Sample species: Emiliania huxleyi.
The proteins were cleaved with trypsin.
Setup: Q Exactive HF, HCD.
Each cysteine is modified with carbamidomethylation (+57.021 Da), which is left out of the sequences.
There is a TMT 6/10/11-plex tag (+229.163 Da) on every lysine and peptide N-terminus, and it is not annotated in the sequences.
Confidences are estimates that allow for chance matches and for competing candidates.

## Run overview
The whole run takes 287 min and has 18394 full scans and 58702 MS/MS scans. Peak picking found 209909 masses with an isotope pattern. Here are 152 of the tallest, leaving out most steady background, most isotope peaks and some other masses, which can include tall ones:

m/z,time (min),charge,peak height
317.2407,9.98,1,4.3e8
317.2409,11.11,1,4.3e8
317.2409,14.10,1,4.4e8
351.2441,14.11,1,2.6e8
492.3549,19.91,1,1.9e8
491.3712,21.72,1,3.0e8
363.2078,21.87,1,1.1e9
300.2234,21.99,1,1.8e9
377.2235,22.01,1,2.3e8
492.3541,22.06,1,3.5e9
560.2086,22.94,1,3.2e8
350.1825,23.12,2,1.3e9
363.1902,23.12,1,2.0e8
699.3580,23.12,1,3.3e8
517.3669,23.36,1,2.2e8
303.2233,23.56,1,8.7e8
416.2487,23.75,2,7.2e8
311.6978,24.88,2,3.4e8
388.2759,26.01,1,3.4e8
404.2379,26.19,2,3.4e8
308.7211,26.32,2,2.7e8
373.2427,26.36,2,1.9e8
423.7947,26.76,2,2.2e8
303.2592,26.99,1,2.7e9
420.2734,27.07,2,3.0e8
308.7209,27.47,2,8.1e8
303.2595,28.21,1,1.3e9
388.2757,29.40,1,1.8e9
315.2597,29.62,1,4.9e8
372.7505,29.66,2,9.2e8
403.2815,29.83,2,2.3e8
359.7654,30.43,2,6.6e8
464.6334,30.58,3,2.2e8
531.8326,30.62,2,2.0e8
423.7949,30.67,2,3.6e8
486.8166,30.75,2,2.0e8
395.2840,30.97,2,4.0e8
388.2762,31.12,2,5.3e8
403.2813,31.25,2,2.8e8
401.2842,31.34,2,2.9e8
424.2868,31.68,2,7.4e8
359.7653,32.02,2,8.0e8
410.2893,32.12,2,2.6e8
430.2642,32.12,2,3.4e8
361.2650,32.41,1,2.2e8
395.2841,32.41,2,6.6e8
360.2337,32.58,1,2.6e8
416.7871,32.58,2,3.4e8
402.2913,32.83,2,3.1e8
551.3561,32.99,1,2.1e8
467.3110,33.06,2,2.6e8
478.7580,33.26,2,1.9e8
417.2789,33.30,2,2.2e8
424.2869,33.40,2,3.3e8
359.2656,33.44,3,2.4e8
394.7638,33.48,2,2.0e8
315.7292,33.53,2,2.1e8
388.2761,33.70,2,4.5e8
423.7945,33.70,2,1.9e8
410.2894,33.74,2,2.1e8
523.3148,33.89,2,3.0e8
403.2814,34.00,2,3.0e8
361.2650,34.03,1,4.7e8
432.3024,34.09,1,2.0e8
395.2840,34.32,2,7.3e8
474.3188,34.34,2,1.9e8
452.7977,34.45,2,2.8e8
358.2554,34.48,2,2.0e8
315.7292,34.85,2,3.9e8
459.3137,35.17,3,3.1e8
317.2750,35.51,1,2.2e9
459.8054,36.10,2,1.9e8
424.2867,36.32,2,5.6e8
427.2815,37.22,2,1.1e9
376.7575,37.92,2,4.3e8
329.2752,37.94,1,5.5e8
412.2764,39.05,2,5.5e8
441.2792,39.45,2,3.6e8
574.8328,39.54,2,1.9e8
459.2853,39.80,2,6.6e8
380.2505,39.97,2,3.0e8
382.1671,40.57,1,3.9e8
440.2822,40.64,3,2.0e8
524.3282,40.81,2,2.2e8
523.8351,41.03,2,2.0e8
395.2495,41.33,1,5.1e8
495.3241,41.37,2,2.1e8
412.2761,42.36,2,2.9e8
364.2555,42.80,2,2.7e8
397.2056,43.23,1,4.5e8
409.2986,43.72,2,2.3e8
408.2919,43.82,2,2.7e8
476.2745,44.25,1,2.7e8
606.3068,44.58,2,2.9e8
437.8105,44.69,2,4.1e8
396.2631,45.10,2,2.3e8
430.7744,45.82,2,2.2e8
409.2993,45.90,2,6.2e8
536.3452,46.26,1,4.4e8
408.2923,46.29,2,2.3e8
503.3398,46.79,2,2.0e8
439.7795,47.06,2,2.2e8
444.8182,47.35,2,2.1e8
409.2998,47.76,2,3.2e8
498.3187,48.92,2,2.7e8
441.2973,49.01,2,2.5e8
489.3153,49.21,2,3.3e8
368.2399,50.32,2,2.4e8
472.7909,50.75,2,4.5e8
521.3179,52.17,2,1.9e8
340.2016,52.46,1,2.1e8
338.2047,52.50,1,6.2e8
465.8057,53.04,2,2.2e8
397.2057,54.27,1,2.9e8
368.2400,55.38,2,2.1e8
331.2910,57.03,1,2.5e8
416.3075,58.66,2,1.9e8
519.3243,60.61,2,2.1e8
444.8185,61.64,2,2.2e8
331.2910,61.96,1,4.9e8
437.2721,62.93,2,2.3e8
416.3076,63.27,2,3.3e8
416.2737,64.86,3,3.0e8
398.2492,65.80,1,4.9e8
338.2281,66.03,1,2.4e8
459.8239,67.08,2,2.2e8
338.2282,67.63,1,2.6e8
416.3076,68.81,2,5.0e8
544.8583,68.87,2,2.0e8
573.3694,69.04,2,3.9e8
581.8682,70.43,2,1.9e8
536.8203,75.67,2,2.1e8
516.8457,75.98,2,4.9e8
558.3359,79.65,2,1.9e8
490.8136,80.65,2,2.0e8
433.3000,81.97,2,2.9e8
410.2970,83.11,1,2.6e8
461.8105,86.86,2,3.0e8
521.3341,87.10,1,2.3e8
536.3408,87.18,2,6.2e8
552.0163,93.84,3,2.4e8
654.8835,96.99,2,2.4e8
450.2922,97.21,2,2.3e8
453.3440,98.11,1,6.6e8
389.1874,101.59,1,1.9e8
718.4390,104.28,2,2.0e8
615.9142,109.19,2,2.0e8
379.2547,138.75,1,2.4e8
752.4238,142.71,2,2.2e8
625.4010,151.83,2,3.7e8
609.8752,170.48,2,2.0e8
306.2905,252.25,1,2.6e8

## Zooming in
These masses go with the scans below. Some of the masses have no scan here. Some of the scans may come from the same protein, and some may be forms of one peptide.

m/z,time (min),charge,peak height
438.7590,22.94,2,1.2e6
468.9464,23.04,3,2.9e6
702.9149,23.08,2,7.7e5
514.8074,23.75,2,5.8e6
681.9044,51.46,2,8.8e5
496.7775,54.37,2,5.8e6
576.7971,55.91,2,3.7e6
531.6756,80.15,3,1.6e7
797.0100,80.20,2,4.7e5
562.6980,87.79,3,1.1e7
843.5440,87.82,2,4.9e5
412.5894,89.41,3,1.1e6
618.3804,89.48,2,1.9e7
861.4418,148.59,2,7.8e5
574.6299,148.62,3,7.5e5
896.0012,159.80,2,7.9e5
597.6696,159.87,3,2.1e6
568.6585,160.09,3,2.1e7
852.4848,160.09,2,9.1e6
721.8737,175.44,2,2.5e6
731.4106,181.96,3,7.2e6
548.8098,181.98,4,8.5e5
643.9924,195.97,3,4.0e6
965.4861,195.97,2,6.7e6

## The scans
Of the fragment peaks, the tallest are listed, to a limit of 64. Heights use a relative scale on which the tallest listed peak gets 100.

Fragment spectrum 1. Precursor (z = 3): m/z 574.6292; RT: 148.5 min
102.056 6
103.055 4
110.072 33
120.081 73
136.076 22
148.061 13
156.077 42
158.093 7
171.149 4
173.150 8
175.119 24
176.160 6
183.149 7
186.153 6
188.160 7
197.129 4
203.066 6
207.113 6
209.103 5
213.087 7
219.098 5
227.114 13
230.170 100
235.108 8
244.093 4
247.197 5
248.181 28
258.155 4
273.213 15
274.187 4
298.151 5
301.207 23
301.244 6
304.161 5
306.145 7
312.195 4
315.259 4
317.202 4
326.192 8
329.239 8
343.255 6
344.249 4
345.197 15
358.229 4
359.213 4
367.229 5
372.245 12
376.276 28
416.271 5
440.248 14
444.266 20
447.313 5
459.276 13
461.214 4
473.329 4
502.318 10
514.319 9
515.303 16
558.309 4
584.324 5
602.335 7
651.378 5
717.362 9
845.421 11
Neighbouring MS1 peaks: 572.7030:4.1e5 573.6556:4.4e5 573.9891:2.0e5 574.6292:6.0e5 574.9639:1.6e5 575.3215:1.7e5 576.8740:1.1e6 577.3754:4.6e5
Marked peaks: y1 (156.077) | y2 (227.114) | y3 (298.151) | y4 (461.214) | b1 (345.197) | b2 (444.266) | b3 (515.303) | b4 (602.335) | b5 (717.362) | b6 (845.421) | y2-H2O (209.103) | b4-H2O (584.324) | a1 (317.202) | a2 (416.271) | int. AYA (306.145) | imm H (110.072) | imm F (120.081) | imm Y (136.076) | intact tag (230.170)
Sequence: DVASDQFVVAYAAH - 0.99
Protein: 40S ribosomal protein S19 (EHUX00137_LOCUS33133, A0A6V2UCB3)

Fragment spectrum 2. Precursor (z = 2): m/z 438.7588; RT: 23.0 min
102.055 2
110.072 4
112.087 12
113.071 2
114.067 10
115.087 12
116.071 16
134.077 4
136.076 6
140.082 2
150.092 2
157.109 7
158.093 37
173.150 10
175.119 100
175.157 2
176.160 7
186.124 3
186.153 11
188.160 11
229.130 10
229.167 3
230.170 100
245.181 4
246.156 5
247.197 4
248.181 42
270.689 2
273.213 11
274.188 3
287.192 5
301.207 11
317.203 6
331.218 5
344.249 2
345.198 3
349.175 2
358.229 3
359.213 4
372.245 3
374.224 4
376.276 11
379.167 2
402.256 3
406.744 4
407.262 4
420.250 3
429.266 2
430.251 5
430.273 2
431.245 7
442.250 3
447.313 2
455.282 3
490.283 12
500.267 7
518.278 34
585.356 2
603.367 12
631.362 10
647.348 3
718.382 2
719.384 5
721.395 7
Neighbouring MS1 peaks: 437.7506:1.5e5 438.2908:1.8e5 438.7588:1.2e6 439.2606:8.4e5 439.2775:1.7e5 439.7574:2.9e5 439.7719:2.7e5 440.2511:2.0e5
Marked peaks: y1 (175.119) | y2 (246.156) | b1 (287.192) | b2 (374.224) | b3 (431.245) | b4 (518.278) | b5 (631.362) | y1-H2O (157.109) | y1-NH3 (158.093) | y2-NH3 (229.130) | b4-H2O (500.267) | a4 (490.283) | a5 (603.367) | imm R-NH3 (112.087) | intact tag (230.170)
Sequence: GSGSIAR - 0.85
Protein: 40S ribosomal protein S19 (EHUX00137_LOCUS33133, A0A6V2UCB3)

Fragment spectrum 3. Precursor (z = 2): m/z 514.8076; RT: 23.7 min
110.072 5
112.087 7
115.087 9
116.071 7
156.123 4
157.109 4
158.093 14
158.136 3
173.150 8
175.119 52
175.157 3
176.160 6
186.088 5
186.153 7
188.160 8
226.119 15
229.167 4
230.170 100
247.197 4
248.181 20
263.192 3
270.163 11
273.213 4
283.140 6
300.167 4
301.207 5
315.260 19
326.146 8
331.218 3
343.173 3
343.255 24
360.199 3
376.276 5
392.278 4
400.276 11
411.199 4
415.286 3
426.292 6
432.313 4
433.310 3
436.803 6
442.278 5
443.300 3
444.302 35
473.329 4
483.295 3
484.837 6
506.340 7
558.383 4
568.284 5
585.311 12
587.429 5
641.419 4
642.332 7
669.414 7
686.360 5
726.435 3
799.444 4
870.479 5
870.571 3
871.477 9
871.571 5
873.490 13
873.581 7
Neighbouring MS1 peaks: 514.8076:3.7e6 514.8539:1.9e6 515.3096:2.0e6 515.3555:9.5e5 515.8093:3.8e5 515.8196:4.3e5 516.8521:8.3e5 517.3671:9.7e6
Marked peaks: y1 (175.119) | y3 (360.199) | y5 (585.311) | y6 (686.360) | b1 (343.255) | b2 (444.302) | b4 (669.414) | b5 (726.435) | y1-H2O (157.109) | y1-NH3 (158.093) | y3-NH3 (343.173) | y5-NH3 (568.284) | b2-H2O (426.292) | a1 (315.260) | a4 (641.419) | int. PQG (283.140) | int. PQGQ (411.199) | imm R-NH3 (112.087) | intact tag (230.170)
Sequence: ITPQGQR - 0.95
Protein: 40S ribosomal protein S19 (EHUX00137_LOCUS33133, A0A6V2UCB3)

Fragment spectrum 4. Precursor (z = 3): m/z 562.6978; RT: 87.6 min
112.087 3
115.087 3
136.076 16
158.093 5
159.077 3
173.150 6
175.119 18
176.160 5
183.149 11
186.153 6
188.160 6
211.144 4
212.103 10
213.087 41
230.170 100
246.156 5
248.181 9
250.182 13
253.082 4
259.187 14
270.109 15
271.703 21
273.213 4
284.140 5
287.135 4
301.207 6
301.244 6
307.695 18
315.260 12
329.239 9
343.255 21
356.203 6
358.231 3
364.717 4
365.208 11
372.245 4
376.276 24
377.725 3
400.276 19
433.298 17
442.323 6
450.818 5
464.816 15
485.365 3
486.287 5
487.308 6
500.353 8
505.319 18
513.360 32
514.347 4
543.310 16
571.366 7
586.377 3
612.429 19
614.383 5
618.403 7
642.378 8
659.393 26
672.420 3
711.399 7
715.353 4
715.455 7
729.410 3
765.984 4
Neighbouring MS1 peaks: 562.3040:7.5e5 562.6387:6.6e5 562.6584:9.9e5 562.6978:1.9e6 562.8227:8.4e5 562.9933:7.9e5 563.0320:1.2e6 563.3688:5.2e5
Marked peaks: y1 (376.276) | y2 (433.298) | y4 (659.393) | y8++ (672.420) | b1 (343.255) | b2 (442.323) | b3 (571.366) | b4++ (464.816) | b5++ (514.347) | a1 (315.260) | int. VEK (586.377) | intact tag (230.170)
Sequence: IVEKVPEGK - 0.99
Protein: 40S ribosomal protein S19 (EHUX00137_LOCUS33133, A0A6V2UCB3)
Likely also present: AAGGGVSAGNPLEK/3 at m/z 562.66, with b2 (372.245) | b4 (486.287) | y2 (505.319) | b5 (543.310) | y3 (618.403) | b6 (642.378) | y4 (715.455) | b7 (729.410)

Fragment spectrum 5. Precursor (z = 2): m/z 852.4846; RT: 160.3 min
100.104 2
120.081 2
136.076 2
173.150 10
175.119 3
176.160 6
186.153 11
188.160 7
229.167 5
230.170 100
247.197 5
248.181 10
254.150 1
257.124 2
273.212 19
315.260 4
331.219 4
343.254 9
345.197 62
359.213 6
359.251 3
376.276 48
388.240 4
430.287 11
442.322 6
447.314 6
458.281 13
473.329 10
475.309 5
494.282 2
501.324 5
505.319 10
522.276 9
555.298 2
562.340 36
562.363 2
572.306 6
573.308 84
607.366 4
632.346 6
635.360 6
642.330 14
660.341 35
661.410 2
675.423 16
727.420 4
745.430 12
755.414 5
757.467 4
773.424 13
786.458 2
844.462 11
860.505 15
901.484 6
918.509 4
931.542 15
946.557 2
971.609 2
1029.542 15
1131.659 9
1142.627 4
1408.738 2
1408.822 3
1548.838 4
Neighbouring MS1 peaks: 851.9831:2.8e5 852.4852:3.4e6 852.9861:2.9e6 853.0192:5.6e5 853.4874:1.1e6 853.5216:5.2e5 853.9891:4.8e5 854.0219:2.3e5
Marked peaks: y1 (376.276) | y2 (505.319) | y3 (562.340) | y4 (675.423) | y6 (860.505) | y7 (931.542) | y9 (1131.659) | b1 (345.197) | b2 (458.281) | b3 (573.308) | b4 (660.341) | b5 (773.424) | b6 (844.462) | b7 (901.484) | b8 (1029.542) | b9 (1142.627) | y1-NH3 (359.251) | y5-NH3 (786.458) | b3-H2O (555.298) | b4-H2O (642.330) | b5-H2O (755.414) | a2 (430.287) | a4 (632.346) | a5 (745.430) | int. AGQ (257.124) | intact tag (230.170)
Sequence: DLDSIAGQIGEK - 0.99
Protein: 40S ribosomal protein S19 (EHUX00137_LOCUS33133, A0A6V2UCB3)

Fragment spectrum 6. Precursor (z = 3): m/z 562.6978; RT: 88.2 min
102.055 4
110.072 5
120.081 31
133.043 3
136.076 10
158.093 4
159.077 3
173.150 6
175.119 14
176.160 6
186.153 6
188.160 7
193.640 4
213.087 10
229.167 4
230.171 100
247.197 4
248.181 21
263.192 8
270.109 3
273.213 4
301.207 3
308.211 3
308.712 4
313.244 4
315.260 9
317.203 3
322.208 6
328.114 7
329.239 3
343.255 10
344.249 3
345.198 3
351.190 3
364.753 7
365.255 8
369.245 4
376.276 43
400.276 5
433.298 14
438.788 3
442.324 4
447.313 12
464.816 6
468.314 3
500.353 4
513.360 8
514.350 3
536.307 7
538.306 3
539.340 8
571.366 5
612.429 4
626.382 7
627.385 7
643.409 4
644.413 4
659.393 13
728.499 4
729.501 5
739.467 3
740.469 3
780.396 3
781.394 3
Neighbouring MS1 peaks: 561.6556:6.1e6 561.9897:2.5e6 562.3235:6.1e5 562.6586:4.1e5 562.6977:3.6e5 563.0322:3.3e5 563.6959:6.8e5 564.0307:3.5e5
Same precursor as scan 4. The peaks in common include scan 4's b1, b2, b3, b4++, b5++, y1, y2 and y4.
Marked peaks: y1 (376.276) | y2 (433.298) | y4 (659.393) | b1 (343.255) | b2 (442.324) | b3 (571.366) | b4++ (464.816) | b5++ (514.350) | a1 (315.260) | imm E (102.055) | intact tag (230.171)
Sequence: IVEKVPEGK - 0.99
Protein: 40S ribosomal protein S19 (EHUX00137_LOCUS33133, A0A6V2UCB3)

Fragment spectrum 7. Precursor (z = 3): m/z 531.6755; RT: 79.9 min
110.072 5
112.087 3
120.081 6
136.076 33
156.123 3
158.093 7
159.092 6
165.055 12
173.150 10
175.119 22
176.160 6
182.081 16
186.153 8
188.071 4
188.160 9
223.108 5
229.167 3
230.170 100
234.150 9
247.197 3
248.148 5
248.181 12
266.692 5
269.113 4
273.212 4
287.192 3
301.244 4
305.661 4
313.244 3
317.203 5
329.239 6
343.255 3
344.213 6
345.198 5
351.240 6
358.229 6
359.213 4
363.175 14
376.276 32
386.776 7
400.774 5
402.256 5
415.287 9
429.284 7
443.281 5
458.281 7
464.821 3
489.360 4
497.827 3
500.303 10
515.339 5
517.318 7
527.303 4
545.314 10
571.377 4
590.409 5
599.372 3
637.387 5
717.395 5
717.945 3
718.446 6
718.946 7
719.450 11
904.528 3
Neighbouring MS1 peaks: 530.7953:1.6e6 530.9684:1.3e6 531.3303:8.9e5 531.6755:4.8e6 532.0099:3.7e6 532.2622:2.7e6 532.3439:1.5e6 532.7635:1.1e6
Marked peaks: y1 (376.276) | y5++ (497.827) | b1 (287.192) | b2 (344.213) | b3 (443.281) | b4 (500.303) | b5 (599.372) | a3 (415.287) | a5 (571.377) | imm F (120.081) | intact tag (230.170)
Sequence: GGVGVGGFKK - 0.90
Protein: 40S ribosomal protein S19 (EHUX00137_LOCUS33133, A0A6V2UCB3)

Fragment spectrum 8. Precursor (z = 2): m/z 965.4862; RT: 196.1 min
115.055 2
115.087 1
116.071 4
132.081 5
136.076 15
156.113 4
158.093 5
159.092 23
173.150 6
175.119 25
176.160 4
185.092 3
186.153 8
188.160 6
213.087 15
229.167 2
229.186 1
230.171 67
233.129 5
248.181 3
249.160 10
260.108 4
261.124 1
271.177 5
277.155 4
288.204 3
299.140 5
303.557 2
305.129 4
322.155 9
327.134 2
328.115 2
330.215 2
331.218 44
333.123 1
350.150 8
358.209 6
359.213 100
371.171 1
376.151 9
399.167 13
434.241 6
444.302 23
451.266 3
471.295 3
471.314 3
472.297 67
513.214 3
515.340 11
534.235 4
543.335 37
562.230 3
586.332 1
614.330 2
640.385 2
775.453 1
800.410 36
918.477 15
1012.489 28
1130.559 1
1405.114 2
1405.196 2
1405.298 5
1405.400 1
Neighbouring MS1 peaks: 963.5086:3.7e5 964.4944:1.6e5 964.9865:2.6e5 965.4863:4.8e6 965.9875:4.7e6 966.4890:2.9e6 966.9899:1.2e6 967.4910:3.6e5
Marked peaks: y1 (175.119) | y2 (288.204) | y3 (451.266) | y4 (614.330) | y5 (800.410) | y7 (1012.489) | b1 (359.213) | b2 (472.297) | b3 (543.335) | b4 (640.385) | b6 (918.477) | b8 (1130.559) | y1-NH3 (158.093) | y2-NH3 (271.177) | y3-NH3 (434.241) | a1 (331.218) | a2 (444.302) | a3 (515.340) | int. DP-CO (185.092) | int. DP (213.087) | int. PY-CO (233.129) | int. YI-CO (249.160) | int. PY (261.124) | int. YI (277.155) | int. YY-CO (299.140) | int. WY-CO (322.155) | int. YY (327.134) | int. DPD (328.115) | int. WY (350.150) | int. PYD (376.151) | int. PDW (399.167) | int. WYY (513.214) | int. PDWY (562.230) | imm Y (136.076) | imm W (159.092) | intact tag (230.171)
Sequence: ELAPYDPDWYYIR - 0.99
Protein: 40S ribosomal protein S19 (EHUX00137_LOCUS33133, A0A6V2UCB3)

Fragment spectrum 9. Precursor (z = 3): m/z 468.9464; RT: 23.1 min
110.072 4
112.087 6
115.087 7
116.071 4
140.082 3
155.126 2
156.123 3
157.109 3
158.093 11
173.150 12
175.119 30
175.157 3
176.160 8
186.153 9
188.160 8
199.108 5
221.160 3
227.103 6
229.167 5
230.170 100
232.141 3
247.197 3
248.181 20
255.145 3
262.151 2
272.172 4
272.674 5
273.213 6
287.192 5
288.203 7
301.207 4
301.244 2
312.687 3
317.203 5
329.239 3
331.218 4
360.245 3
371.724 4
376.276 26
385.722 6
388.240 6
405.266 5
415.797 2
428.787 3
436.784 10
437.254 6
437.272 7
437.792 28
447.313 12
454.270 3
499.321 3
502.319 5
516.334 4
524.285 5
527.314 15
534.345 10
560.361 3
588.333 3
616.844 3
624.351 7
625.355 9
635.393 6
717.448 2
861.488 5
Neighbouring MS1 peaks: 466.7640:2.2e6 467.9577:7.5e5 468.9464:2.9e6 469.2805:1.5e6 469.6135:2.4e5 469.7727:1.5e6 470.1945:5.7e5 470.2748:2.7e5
Marked peaks: y1 (376.276) | y2 (447.313) | y3 (534.345) | y4 (635.393) | y6 (861.488) | b1 (287.192) | b2 (388.240) | b3++ (272.674) | b5++ (385.722) | y3-H2O (516.334) | b3-NH3 (527.314) | b4-NH3++ (312.687) | a2 (360.245) | imm R-NH3 (112.087) | intact tag (230.170)
Sequence: GTRPETSAK - 0.99
Protein: 40S ribosomal protein S19 (EHUX00137_LOCUS33133, A0A6V2UCB3)

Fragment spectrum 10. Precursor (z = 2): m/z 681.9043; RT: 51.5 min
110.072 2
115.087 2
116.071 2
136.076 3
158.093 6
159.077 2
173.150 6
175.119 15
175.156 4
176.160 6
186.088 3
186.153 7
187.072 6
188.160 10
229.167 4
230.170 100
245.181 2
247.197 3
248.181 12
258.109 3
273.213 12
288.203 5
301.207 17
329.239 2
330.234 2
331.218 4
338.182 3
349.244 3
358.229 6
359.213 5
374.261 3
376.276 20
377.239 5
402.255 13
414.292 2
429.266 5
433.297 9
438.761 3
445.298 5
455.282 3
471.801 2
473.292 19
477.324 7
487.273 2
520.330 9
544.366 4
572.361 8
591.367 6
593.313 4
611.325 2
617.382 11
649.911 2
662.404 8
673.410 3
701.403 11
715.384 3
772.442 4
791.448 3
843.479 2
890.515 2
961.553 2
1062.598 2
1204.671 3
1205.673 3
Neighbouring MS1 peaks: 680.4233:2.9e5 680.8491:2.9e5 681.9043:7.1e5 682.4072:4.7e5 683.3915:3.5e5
Marked peaks: y1 (376.276) | y2 (433.297) | y3 (520.330) | y4 (591.367) | y5 (662.404) | y6 (791.448) | y7 (890.515) | y8 (961.553) | y9 (1062.598) | b1 (301.207) | b2 (402.255) | b3 (473.292) | b4 (572.361) | b5 (701.403) | b6 (772.442) | b7 (843.479) | b3-H2O (455.282) | a1 (273.213) | a2 (374.261) | a3 (445.298) | a4 (544.366) | a5 (673.410) | intact tag (230.170)
Sequence: ATAVEAASGK - 0.99
Protein: ADF-H domain-containing protein (EHUX00137_LOCUS30547, A0A7S3T2V2)

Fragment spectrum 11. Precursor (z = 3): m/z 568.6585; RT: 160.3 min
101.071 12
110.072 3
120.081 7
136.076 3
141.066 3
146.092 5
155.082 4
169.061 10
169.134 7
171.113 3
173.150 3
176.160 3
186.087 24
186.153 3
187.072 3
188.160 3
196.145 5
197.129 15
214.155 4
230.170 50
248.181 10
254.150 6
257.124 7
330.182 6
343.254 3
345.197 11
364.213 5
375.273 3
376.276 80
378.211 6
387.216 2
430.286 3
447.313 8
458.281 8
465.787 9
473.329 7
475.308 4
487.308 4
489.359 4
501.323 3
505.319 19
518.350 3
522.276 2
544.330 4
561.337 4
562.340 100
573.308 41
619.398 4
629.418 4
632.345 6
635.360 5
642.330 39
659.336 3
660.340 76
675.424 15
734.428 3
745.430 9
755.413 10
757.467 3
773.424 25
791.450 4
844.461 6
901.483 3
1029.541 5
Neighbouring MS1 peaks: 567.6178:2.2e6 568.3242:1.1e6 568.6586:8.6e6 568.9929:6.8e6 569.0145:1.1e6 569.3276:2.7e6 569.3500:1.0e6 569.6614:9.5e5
The same neutral mass as scan 5, in a different charge state and at about the same time. Shared peaks include scan 5's b5, b6, b7, b8, y1, y2, y3 and y4.
Marked peaks: y1 (376.276) | y2 (505.319) | y3 (562.340) | y4 (675.424) | b1 (345.197) | b2 (458.281) | b3 (573.308) | b4 (660.340) | b5 (773.424) | b6 (844.461) | b7 (901.483) | b8 (1029.541) | y2-H2O (487.308) | y3-H2O (544.330) | b4-H2O (642.330) | b5-H2O (755.413) | a2 (430.286) | a4 (632.345) | a5 (745.430) | int. GE-H2O (169.061) | int. IG (171.113) | int. GQ (186.087) | int. GE (187.072) | int. AGQ (257.124) | imm Q (101.071) | intact tag (230.170)
Sequence: DLDSIAGQIGEK - 0.99
Protein: 40S ribosomal protein S19 (EHUX00137_LOCUS33133, A0A6V2UCB3)

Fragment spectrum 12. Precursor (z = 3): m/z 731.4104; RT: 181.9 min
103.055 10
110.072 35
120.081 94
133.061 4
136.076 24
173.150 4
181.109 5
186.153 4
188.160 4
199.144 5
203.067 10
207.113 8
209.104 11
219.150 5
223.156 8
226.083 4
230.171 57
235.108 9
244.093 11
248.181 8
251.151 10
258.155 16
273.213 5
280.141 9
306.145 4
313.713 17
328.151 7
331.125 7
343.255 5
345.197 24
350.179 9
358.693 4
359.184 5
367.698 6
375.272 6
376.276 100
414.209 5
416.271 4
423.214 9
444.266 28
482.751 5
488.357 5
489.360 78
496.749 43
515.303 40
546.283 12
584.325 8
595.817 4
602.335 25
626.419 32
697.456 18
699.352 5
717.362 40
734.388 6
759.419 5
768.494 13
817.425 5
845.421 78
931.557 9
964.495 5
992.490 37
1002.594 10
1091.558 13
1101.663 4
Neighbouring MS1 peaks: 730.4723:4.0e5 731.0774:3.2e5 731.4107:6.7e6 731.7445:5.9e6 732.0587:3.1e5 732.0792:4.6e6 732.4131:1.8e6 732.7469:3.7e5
Relative to scan 1, this peptide measures about 470.34 Da heavier. Shared peaks include scan 1's b1, b2, b3, b4, b5 and b6. Shifted by that mass: scan 1's y1 to 626.419 (y3 here), y2 to 697.456 (y4 here), y3 to 768.494 (y5 here), y4 to 931.557 (y6 here).
Marked peaks: y1 (376.276) | y2 (489.360) | y3 (626.419) | y3++ (313.713) | y4 (697.456) | y5 (768.494) | y6 (931.557) | y7 (1002.594) | y8 (1101.663) | b1 (345.197) | b2 (444.266) | b3 (515.303) | b4 (602.335) | b5 (717.362) | b6 (845.421) | b7 (992.490) | b8 (1091.558) | b4-H2O (584.325) | b5-H2O (699.352) | a2 (416.271) | a6 (817.425) | a7 (964.495) | int. AH-CO (181.109) | int. VV (199.144) | int. SD (203.067) | int. AY-CO (207.113) | int. AH (209.104) | int. HL-CO (223.156) | int. AY (235.108) | int. DQ (244.093) | int. HL (251.151) | int. AAH (280.141) | int. AYA (306.145) | int. SDQ (331.125) | imm H (110.072) | imm F (120.081) | imm Y (136.076) | intact tag (230.171)
Sequence: DVASDQFVVAYAAHLK - 0.99
Protein: 40S ribosomal protein S19 (EHUX00137_LOCUS33133, A0A6V2UCB3)

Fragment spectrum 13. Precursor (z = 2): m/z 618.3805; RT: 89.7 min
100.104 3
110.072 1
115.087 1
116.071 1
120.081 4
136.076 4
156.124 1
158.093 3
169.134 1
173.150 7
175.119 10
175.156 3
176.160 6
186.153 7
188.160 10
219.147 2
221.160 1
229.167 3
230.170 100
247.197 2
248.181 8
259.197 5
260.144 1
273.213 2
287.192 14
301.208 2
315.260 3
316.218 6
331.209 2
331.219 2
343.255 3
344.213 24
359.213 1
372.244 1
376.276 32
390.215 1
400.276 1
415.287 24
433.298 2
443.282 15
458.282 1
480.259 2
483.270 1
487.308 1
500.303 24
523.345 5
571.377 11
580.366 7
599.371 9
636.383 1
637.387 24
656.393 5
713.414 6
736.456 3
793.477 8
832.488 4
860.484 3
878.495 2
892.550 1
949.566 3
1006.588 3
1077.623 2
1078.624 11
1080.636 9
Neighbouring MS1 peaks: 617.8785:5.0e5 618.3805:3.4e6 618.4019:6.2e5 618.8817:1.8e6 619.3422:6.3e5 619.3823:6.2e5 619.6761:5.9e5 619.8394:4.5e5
Against scan 7, this peptide measures about 357.26 Da lighter. Shared peaks include scan 7's b1, b2, b3, b4, b5 and y1.
Marked peaks: y1 (376.276) | y2 (523.345) | y3 (580.366) | y4 (637.387) | y5 (736.456) | y6 (793.477) | y7 (892.550) | y8 (949.566) | b1 (287.192) | b2 (344.213) | b3 (443.282) | b4 (500.303) | b5 (599.371) | b6 (656.393) | b7 (713.414) | b8 (860.484) | a1 (259.197) | a2 (316.218) | a3 (415.287) | a5 (571.377) | a8 (832.488) | imm F (120.081) | intact tag (230.170)
Sequence: GGVGVGGFK - 0.99
Protein: 40S ribosomal protein S19 (EHUX00137_LOCUS33133, A0A6V2UCB3)

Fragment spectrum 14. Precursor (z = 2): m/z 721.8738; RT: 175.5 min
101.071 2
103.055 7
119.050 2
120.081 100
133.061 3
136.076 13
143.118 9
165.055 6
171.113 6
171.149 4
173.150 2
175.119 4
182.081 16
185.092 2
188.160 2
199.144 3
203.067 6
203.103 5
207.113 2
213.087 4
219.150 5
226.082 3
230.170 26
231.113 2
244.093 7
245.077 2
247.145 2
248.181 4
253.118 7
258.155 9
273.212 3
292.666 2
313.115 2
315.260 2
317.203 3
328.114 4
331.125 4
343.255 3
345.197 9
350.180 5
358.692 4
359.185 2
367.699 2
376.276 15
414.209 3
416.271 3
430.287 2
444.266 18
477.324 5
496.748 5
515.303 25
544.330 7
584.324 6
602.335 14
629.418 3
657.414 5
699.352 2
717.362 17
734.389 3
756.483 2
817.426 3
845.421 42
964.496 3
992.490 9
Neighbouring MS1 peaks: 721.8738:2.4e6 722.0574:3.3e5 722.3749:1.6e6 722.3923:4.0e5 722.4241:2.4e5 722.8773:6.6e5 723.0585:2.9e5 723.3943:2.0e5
Against scan 1, this peptide measures about 279.13 Da lighter. Recurring here: scan 1's b1, b2, b3, b4, b5 and b6. Moved by the same mass: scan 1's y4 to 182.081 (y1 here).
Marked peaks: y1 (182.081) | y2 (253.118) | b1 (345.197) | b2 (444.266) | b3 (515.303) | b4 (602.335) | b5 (717.362) | b6 (845.421) | b7 (992.490) | b4-H2O (584.324) | b5-H2O (699.352) | a1 (317.203) | a2 (416.271) | a6 (817.426) | a7 (964.496) | int. VA-CO (143.118) | int. VA (171.113) | int. VV-CO (171.149) | int. VV (199.144) | int. SD (203.067) | int. FV-CO (219.150) | int. DQ (244.093) | int. FV (247.145) | int. SDQ-H2O (313.115) | int. SDQ (331.125) | imm Q (101.071) | imm F (120.081) | imm Y (136.076) | intact tag (230.170)
Sequence: DVASDQFVVAY - 0.99
Protein: 40S ribosomal protein S19 (EHUX00137_LOCUS33133, A0A6V2UCB3)

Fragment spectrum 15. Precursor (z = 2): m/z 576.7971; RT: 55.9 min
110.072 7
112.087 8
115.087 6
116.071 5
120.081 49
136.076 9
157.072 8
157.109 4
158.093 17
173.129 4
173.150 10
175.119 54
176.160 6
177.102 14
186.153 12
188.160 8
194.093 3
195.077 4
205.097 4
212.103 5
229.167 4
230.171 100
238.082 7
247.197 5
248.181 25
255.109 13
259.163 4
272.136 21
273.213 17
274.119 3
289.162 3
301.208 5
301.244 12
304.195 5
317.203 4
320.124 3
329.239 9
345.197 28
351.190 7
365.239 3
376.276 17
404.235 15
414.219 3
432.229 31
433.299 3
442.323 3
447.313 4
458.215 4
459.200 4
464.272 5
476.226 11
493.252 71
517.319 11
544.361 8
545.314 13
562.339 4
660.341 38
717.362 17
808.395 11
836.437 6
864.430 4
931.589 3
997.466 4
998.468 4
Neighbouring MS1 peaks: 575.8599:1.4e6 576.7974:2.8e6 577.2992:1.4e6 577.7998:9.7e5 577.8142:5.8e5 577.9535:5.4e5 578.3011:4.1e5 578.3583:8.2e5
Marked peaks: none
Sequence: unassigned

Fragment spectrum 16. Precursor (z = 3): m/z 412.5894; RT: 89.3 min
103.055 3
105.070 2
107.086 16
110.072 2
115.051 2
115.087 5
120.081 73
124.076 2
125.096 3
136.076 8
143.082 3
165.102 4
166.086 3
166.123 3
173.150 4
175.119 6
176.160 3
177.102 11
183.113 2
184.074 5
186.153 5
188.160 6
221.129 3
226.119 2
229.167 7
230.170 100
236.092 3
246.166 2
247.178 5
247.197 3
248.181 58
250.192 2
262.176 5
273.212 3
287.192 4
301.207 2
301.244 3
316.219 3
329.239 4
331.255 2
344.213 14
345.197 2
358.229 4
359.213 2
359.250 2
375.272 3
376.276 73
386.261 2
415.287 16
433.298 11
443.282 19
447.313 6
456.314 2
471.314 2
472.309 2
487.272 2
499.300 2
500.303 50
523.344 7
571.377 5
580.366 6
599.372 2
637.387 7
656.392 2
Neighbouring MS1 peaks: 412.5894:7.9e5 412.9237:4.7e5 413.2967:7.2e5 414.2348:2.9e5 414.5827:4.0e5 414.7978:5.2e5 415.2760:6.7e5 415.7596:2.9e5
Same neutral mass as scan 13, in a different charge state and at about the same time. Shared peaks include that scan's b3, b4, b5, b6, y1, y2, y3 and y4.
Marked peaks: y1 (376.276) | y2 (523.344) | y2++ (262.176) | y3 (580.366) | y4 (637.387) | b1 (287.192) | b2 (344.213) | b3 (443.282) | b4 (500.303) | b5 (599.372) | b6 (656.392) | y1-NH3 (359.250) | a2 (316.219) | a3 (415.287) | a4 (472.309) | a5 (571.377) | int. GG (115.051) | imm F (120.081) | intact tag (230.170)
Sequence: GGVGVGGFK - 0.99
Protein: 40S ribosomal protein S19 (EHUX00137_LOCUS33133, A0A6V2UCB3)

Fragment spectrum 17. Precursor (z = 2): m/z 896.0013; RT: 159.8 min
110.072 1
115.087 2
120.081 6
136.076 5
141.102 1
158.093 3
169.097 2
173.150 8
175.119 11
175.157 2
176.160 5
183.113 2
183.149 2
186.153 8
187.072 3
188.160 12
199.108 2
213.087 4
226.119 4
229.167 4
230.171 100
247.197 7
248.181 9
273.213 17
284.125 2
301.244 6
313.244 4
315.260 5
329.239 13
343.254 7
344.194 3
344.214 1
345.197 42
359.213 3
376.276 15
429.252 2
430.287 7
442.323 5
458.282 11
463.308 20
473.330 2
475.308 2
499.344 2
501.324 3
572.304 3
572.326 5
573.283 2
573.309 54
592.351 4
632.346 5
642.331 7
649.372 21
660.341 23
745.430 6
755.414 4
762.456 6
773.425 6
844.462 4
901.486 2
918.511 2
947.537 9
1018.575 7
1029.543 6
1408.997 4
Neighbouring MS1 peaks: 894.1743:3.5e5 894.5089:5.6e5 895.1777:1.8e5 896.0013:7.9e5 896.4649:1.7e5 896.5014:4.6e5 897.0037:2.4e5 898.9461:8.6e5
Relative to scan 5, the neutral mass is about 87.03 Da heavier. Shared peaks include scan 5's b1, b2, b3, b4, b5, b6, b7 and b8. Moved by the same mass: that scan's y1 to 463.308 (y2 here), y2 to 592.351 (y3 here), y3 to 649.372 (y4 here), y4 to 762.456 (y5 here), y6 to 947.537 (y7 here).
Marked peaks: y2 (463.308) | y3 (592.351) | y4 (649.372) | y5 (762.456) | y7 (947.537) | y8 (1018.575) | b1 (345.197) | b2 (458.282) | b3 (573.309) | b4 (660.341) | b5 (773.425) | b6 (844.462) | b7 (901.486) | b8 (1029.543) | y4-NH3 (632.346) | y5-NH3 (745.430) | b4-H2O (642.331) | b5-H2O (755.414) | a2 (430.287) | int. GE (187.072) | intact tag (230.171)
Sequence: DLDSIAGQIGEKS - 0.99
Protein: 40S ribosomal protein S19 (EHUX00137_LOCUS33133, A0A6V2UCB3)

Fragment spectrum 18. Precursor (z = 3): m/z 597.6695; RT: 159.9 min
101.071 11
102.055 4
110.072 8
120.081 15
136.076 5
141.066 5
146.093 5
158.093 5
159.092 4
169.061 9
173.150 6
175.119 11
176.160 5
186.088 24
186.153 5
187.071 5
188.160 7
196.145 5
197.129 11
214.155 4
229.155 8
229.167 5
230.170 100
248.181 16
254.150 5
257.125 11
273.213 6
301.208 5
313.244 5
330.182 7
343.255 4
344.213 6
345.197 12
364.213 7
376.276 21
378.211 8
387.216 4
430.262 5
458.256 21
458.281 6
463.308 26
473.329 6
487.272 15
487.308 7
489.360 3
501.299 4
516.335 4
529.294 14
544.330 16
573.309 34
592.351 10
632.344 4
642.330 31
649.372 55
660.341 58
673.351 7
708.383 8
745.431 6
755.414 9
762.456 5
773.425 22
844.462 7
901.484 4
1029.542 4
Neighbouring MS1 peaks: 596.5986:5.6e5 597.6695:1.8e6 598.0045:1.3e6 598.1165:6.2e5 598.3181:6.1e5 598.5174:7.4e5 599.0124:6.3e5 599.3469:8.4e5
Same neutral mass as scan 17, at another charge and at about the same time. Recurring here: that scan's b5, b6, b7, b8, y2, y3, y4 and y5.
Marked peaks: y2 (463.308) | y3 (592.351) | y4 (649.372) | y5 (762.456) | b1 (345.197) | b2 (458.281) | b3 (573.309) | b4 (660.341) | b5 (773.425) | b6 (844.462) | b7 (901.484) | b8 (1029.542) | y4-NH3 (632.344) | y5-NH3 (745.431) | b4-H2O (642.330) | b5-H2O (755.414) | int. AGQ (257.125) | int. GEK (544.330) | imm Q (101.071) | imm E (102.055) | intact tag (230.170)
Sequence: DLDSIAGQIGEKS - 0.99
Protein: 40S ribosomal protein S19 (EHUX00137_LOCUS33133, A0A6V2UCB3)

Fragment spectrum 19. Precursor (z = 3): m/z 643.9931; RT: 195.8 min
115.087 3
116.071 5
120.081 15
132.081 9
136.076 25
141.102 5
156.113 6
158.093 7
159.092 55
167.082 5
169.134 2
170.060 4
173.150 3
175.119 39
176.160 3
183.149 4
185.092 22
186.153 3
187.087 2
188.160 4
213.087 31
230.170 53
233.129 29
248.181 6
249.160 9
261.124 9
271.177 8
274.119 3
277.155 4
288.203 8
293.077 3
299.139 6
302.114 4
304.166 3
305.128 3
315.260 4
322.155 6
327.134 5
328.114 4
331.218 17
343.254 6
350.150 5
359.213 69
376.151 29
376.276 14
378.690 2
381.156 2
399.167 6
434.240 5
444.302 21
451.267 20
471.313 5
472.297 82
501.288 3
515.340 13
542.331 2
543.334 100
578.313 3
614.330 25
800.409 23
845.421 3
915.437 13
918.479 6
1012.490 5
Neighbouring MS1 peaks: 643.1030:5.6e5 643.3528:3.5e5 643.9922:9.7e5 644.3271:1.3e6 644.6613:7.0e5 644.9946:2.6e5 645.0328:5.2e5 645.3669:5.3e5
Same neutral mass as scan 8, in a different charge state and at about the same time. Shared peaks include scan 8's b3, b6, y1, y2, y3, y4, y5 and y7.
Marked peaks: y1 (175.119) | y2 (288.203) | y3 (451.267) | y4 (614.330) | y5 (800.409) | y6 (915.437) | y7 (1012.490) | b1 (359.213) | b2 (472.297) | b3 (543.334) | b6 (918.479) | y1-NH3 (158.093) | y2-NH3 (271.177) | y3-NH3 (434.240) | a1 (331.218) | a2 (444.302) | a3 (515.340) | int. DP-CO (185.092) | int. DP (213.087) | int. PY-CO (233.129) | int. YI-CO (249.160) | int. PY (261.124) | int. DW-CO (274.119) | int. YI (277.155) | int. YY-CO (299.139) | int. DW (302.114) | int. WY-CO (322.155) | int. YY (327.134) | int. DPD (328.114) | int. WY (350.150) | int. PYD (376.151) | int. PDW (399.167) | imm Y (136.076) | imm W (159.092) | intact tag (230.170)
Sequence: ELAPYDPDWYYIR - 0.99
Protein: 40S ribosomal protein S19 (EHUX00137_LOCUS33133, A0A6V2UCB3)

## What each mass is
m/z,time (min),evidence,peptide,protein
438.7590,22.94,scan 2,GSGSIAR,40S ribosomal protein S19 (A0A6V2UCB3)
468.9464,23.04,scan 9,GTRPETSAK,40S ribosomal protein S19 (A0A6V2UCB3)
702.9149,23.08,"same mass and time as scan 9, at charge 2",GTRPETSAK,40S ribosomal protein S19 (A0A6V2UCB3)
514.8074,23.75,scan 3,ITPQGQR,40S ribosomal protein S19 (A0A6V2UCB3)
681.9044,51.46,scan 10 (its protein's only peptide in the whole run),ATAVEAASGK,ADF-H domain-containing protein (A0A7S3T2V2) (rests on one peptide)
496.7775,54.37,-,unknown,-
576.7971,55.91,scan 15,unknown,-
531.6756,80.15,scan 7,GGVGVGGFKK,40S ribosomal protein S19 (A0A6V2UCB3)
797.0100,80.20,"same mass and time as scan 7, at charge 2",GGVGVGGFKK,40S ribosomal protein S19 (A0A6V2UCB3)
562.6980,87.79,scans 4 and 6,IVEKVPEGK,40S ribosomal protein S19 (A0A6V2UCB3)
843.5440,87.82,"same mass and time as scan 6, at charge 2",IVEKVPEGK,40S ribosomal protein S19 (A0A6V2UCB3)
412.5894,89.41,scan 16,GGVGVGGFK,40S ribosomal protein S19 (A0A6V2UCB3)
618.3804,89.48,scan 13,GGVGVGGFK,40S ribosomal protein S19 (A0A6V2UCB3)
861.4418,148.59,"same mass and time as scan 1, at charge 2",DVASDQFVVAYAAH,40S ribosomal protein S19 (A0A6V2UCB3)
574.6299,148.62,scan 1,DVASDQFVVAYAAH,40S ribosomal protein S19 (A0A6V2UCB3)
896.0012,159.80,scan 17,DLDSIAGQIGEKS,40S ribosomal protein S19 (A0A6V2UCB3)
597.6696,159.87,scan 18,DLDSIAGQIGEKS,40S ribosomal protein S19 (A0A6V2UCB3)
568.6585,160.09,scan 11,DLDSIAGQIGEK,40S ribosomal protein S19 (A0A6V2UCB3)
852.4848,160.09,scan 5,DLDSIAGQIGEK,40S ribosomal protein S19 (A0A6V2UCB3)
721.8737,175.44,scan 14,DVASDQFVVAY,40S ribosomal protein S19 (A0A6V2UCB3)
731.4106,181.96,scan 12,DVASDQFVVAYAAHLK,40S ribosomal protein S19 (A0A6V2UCB3)
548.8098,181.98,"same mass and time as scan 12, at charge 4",DVASDQFVVAYAAHLK,40S ribosomal protein S19 (A0A6V2UCB3)
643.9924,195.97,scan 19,ELAPYDPDWYYIR,40S ribosomal protein S19 (A0A6V2UCB3)
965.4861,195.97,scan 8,ELAPYDPDWYYIR,40S ribosomal protein S19 (A0A6V2UCB3)

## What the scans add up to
- Scans 1, 2, 3, 4, 5, 6, 7, 8, 9, 11, 12, 13, 14, 16, 17, 18 and 19: 12 peptides of 40S ribosomal protein S19 (EHUX00137_LOCUS33133, A0A6V2UCB3). These scans cover residues 26-41, 62-74, 86-95, 104-119, 130-138 and 142-161 of its 161 residues.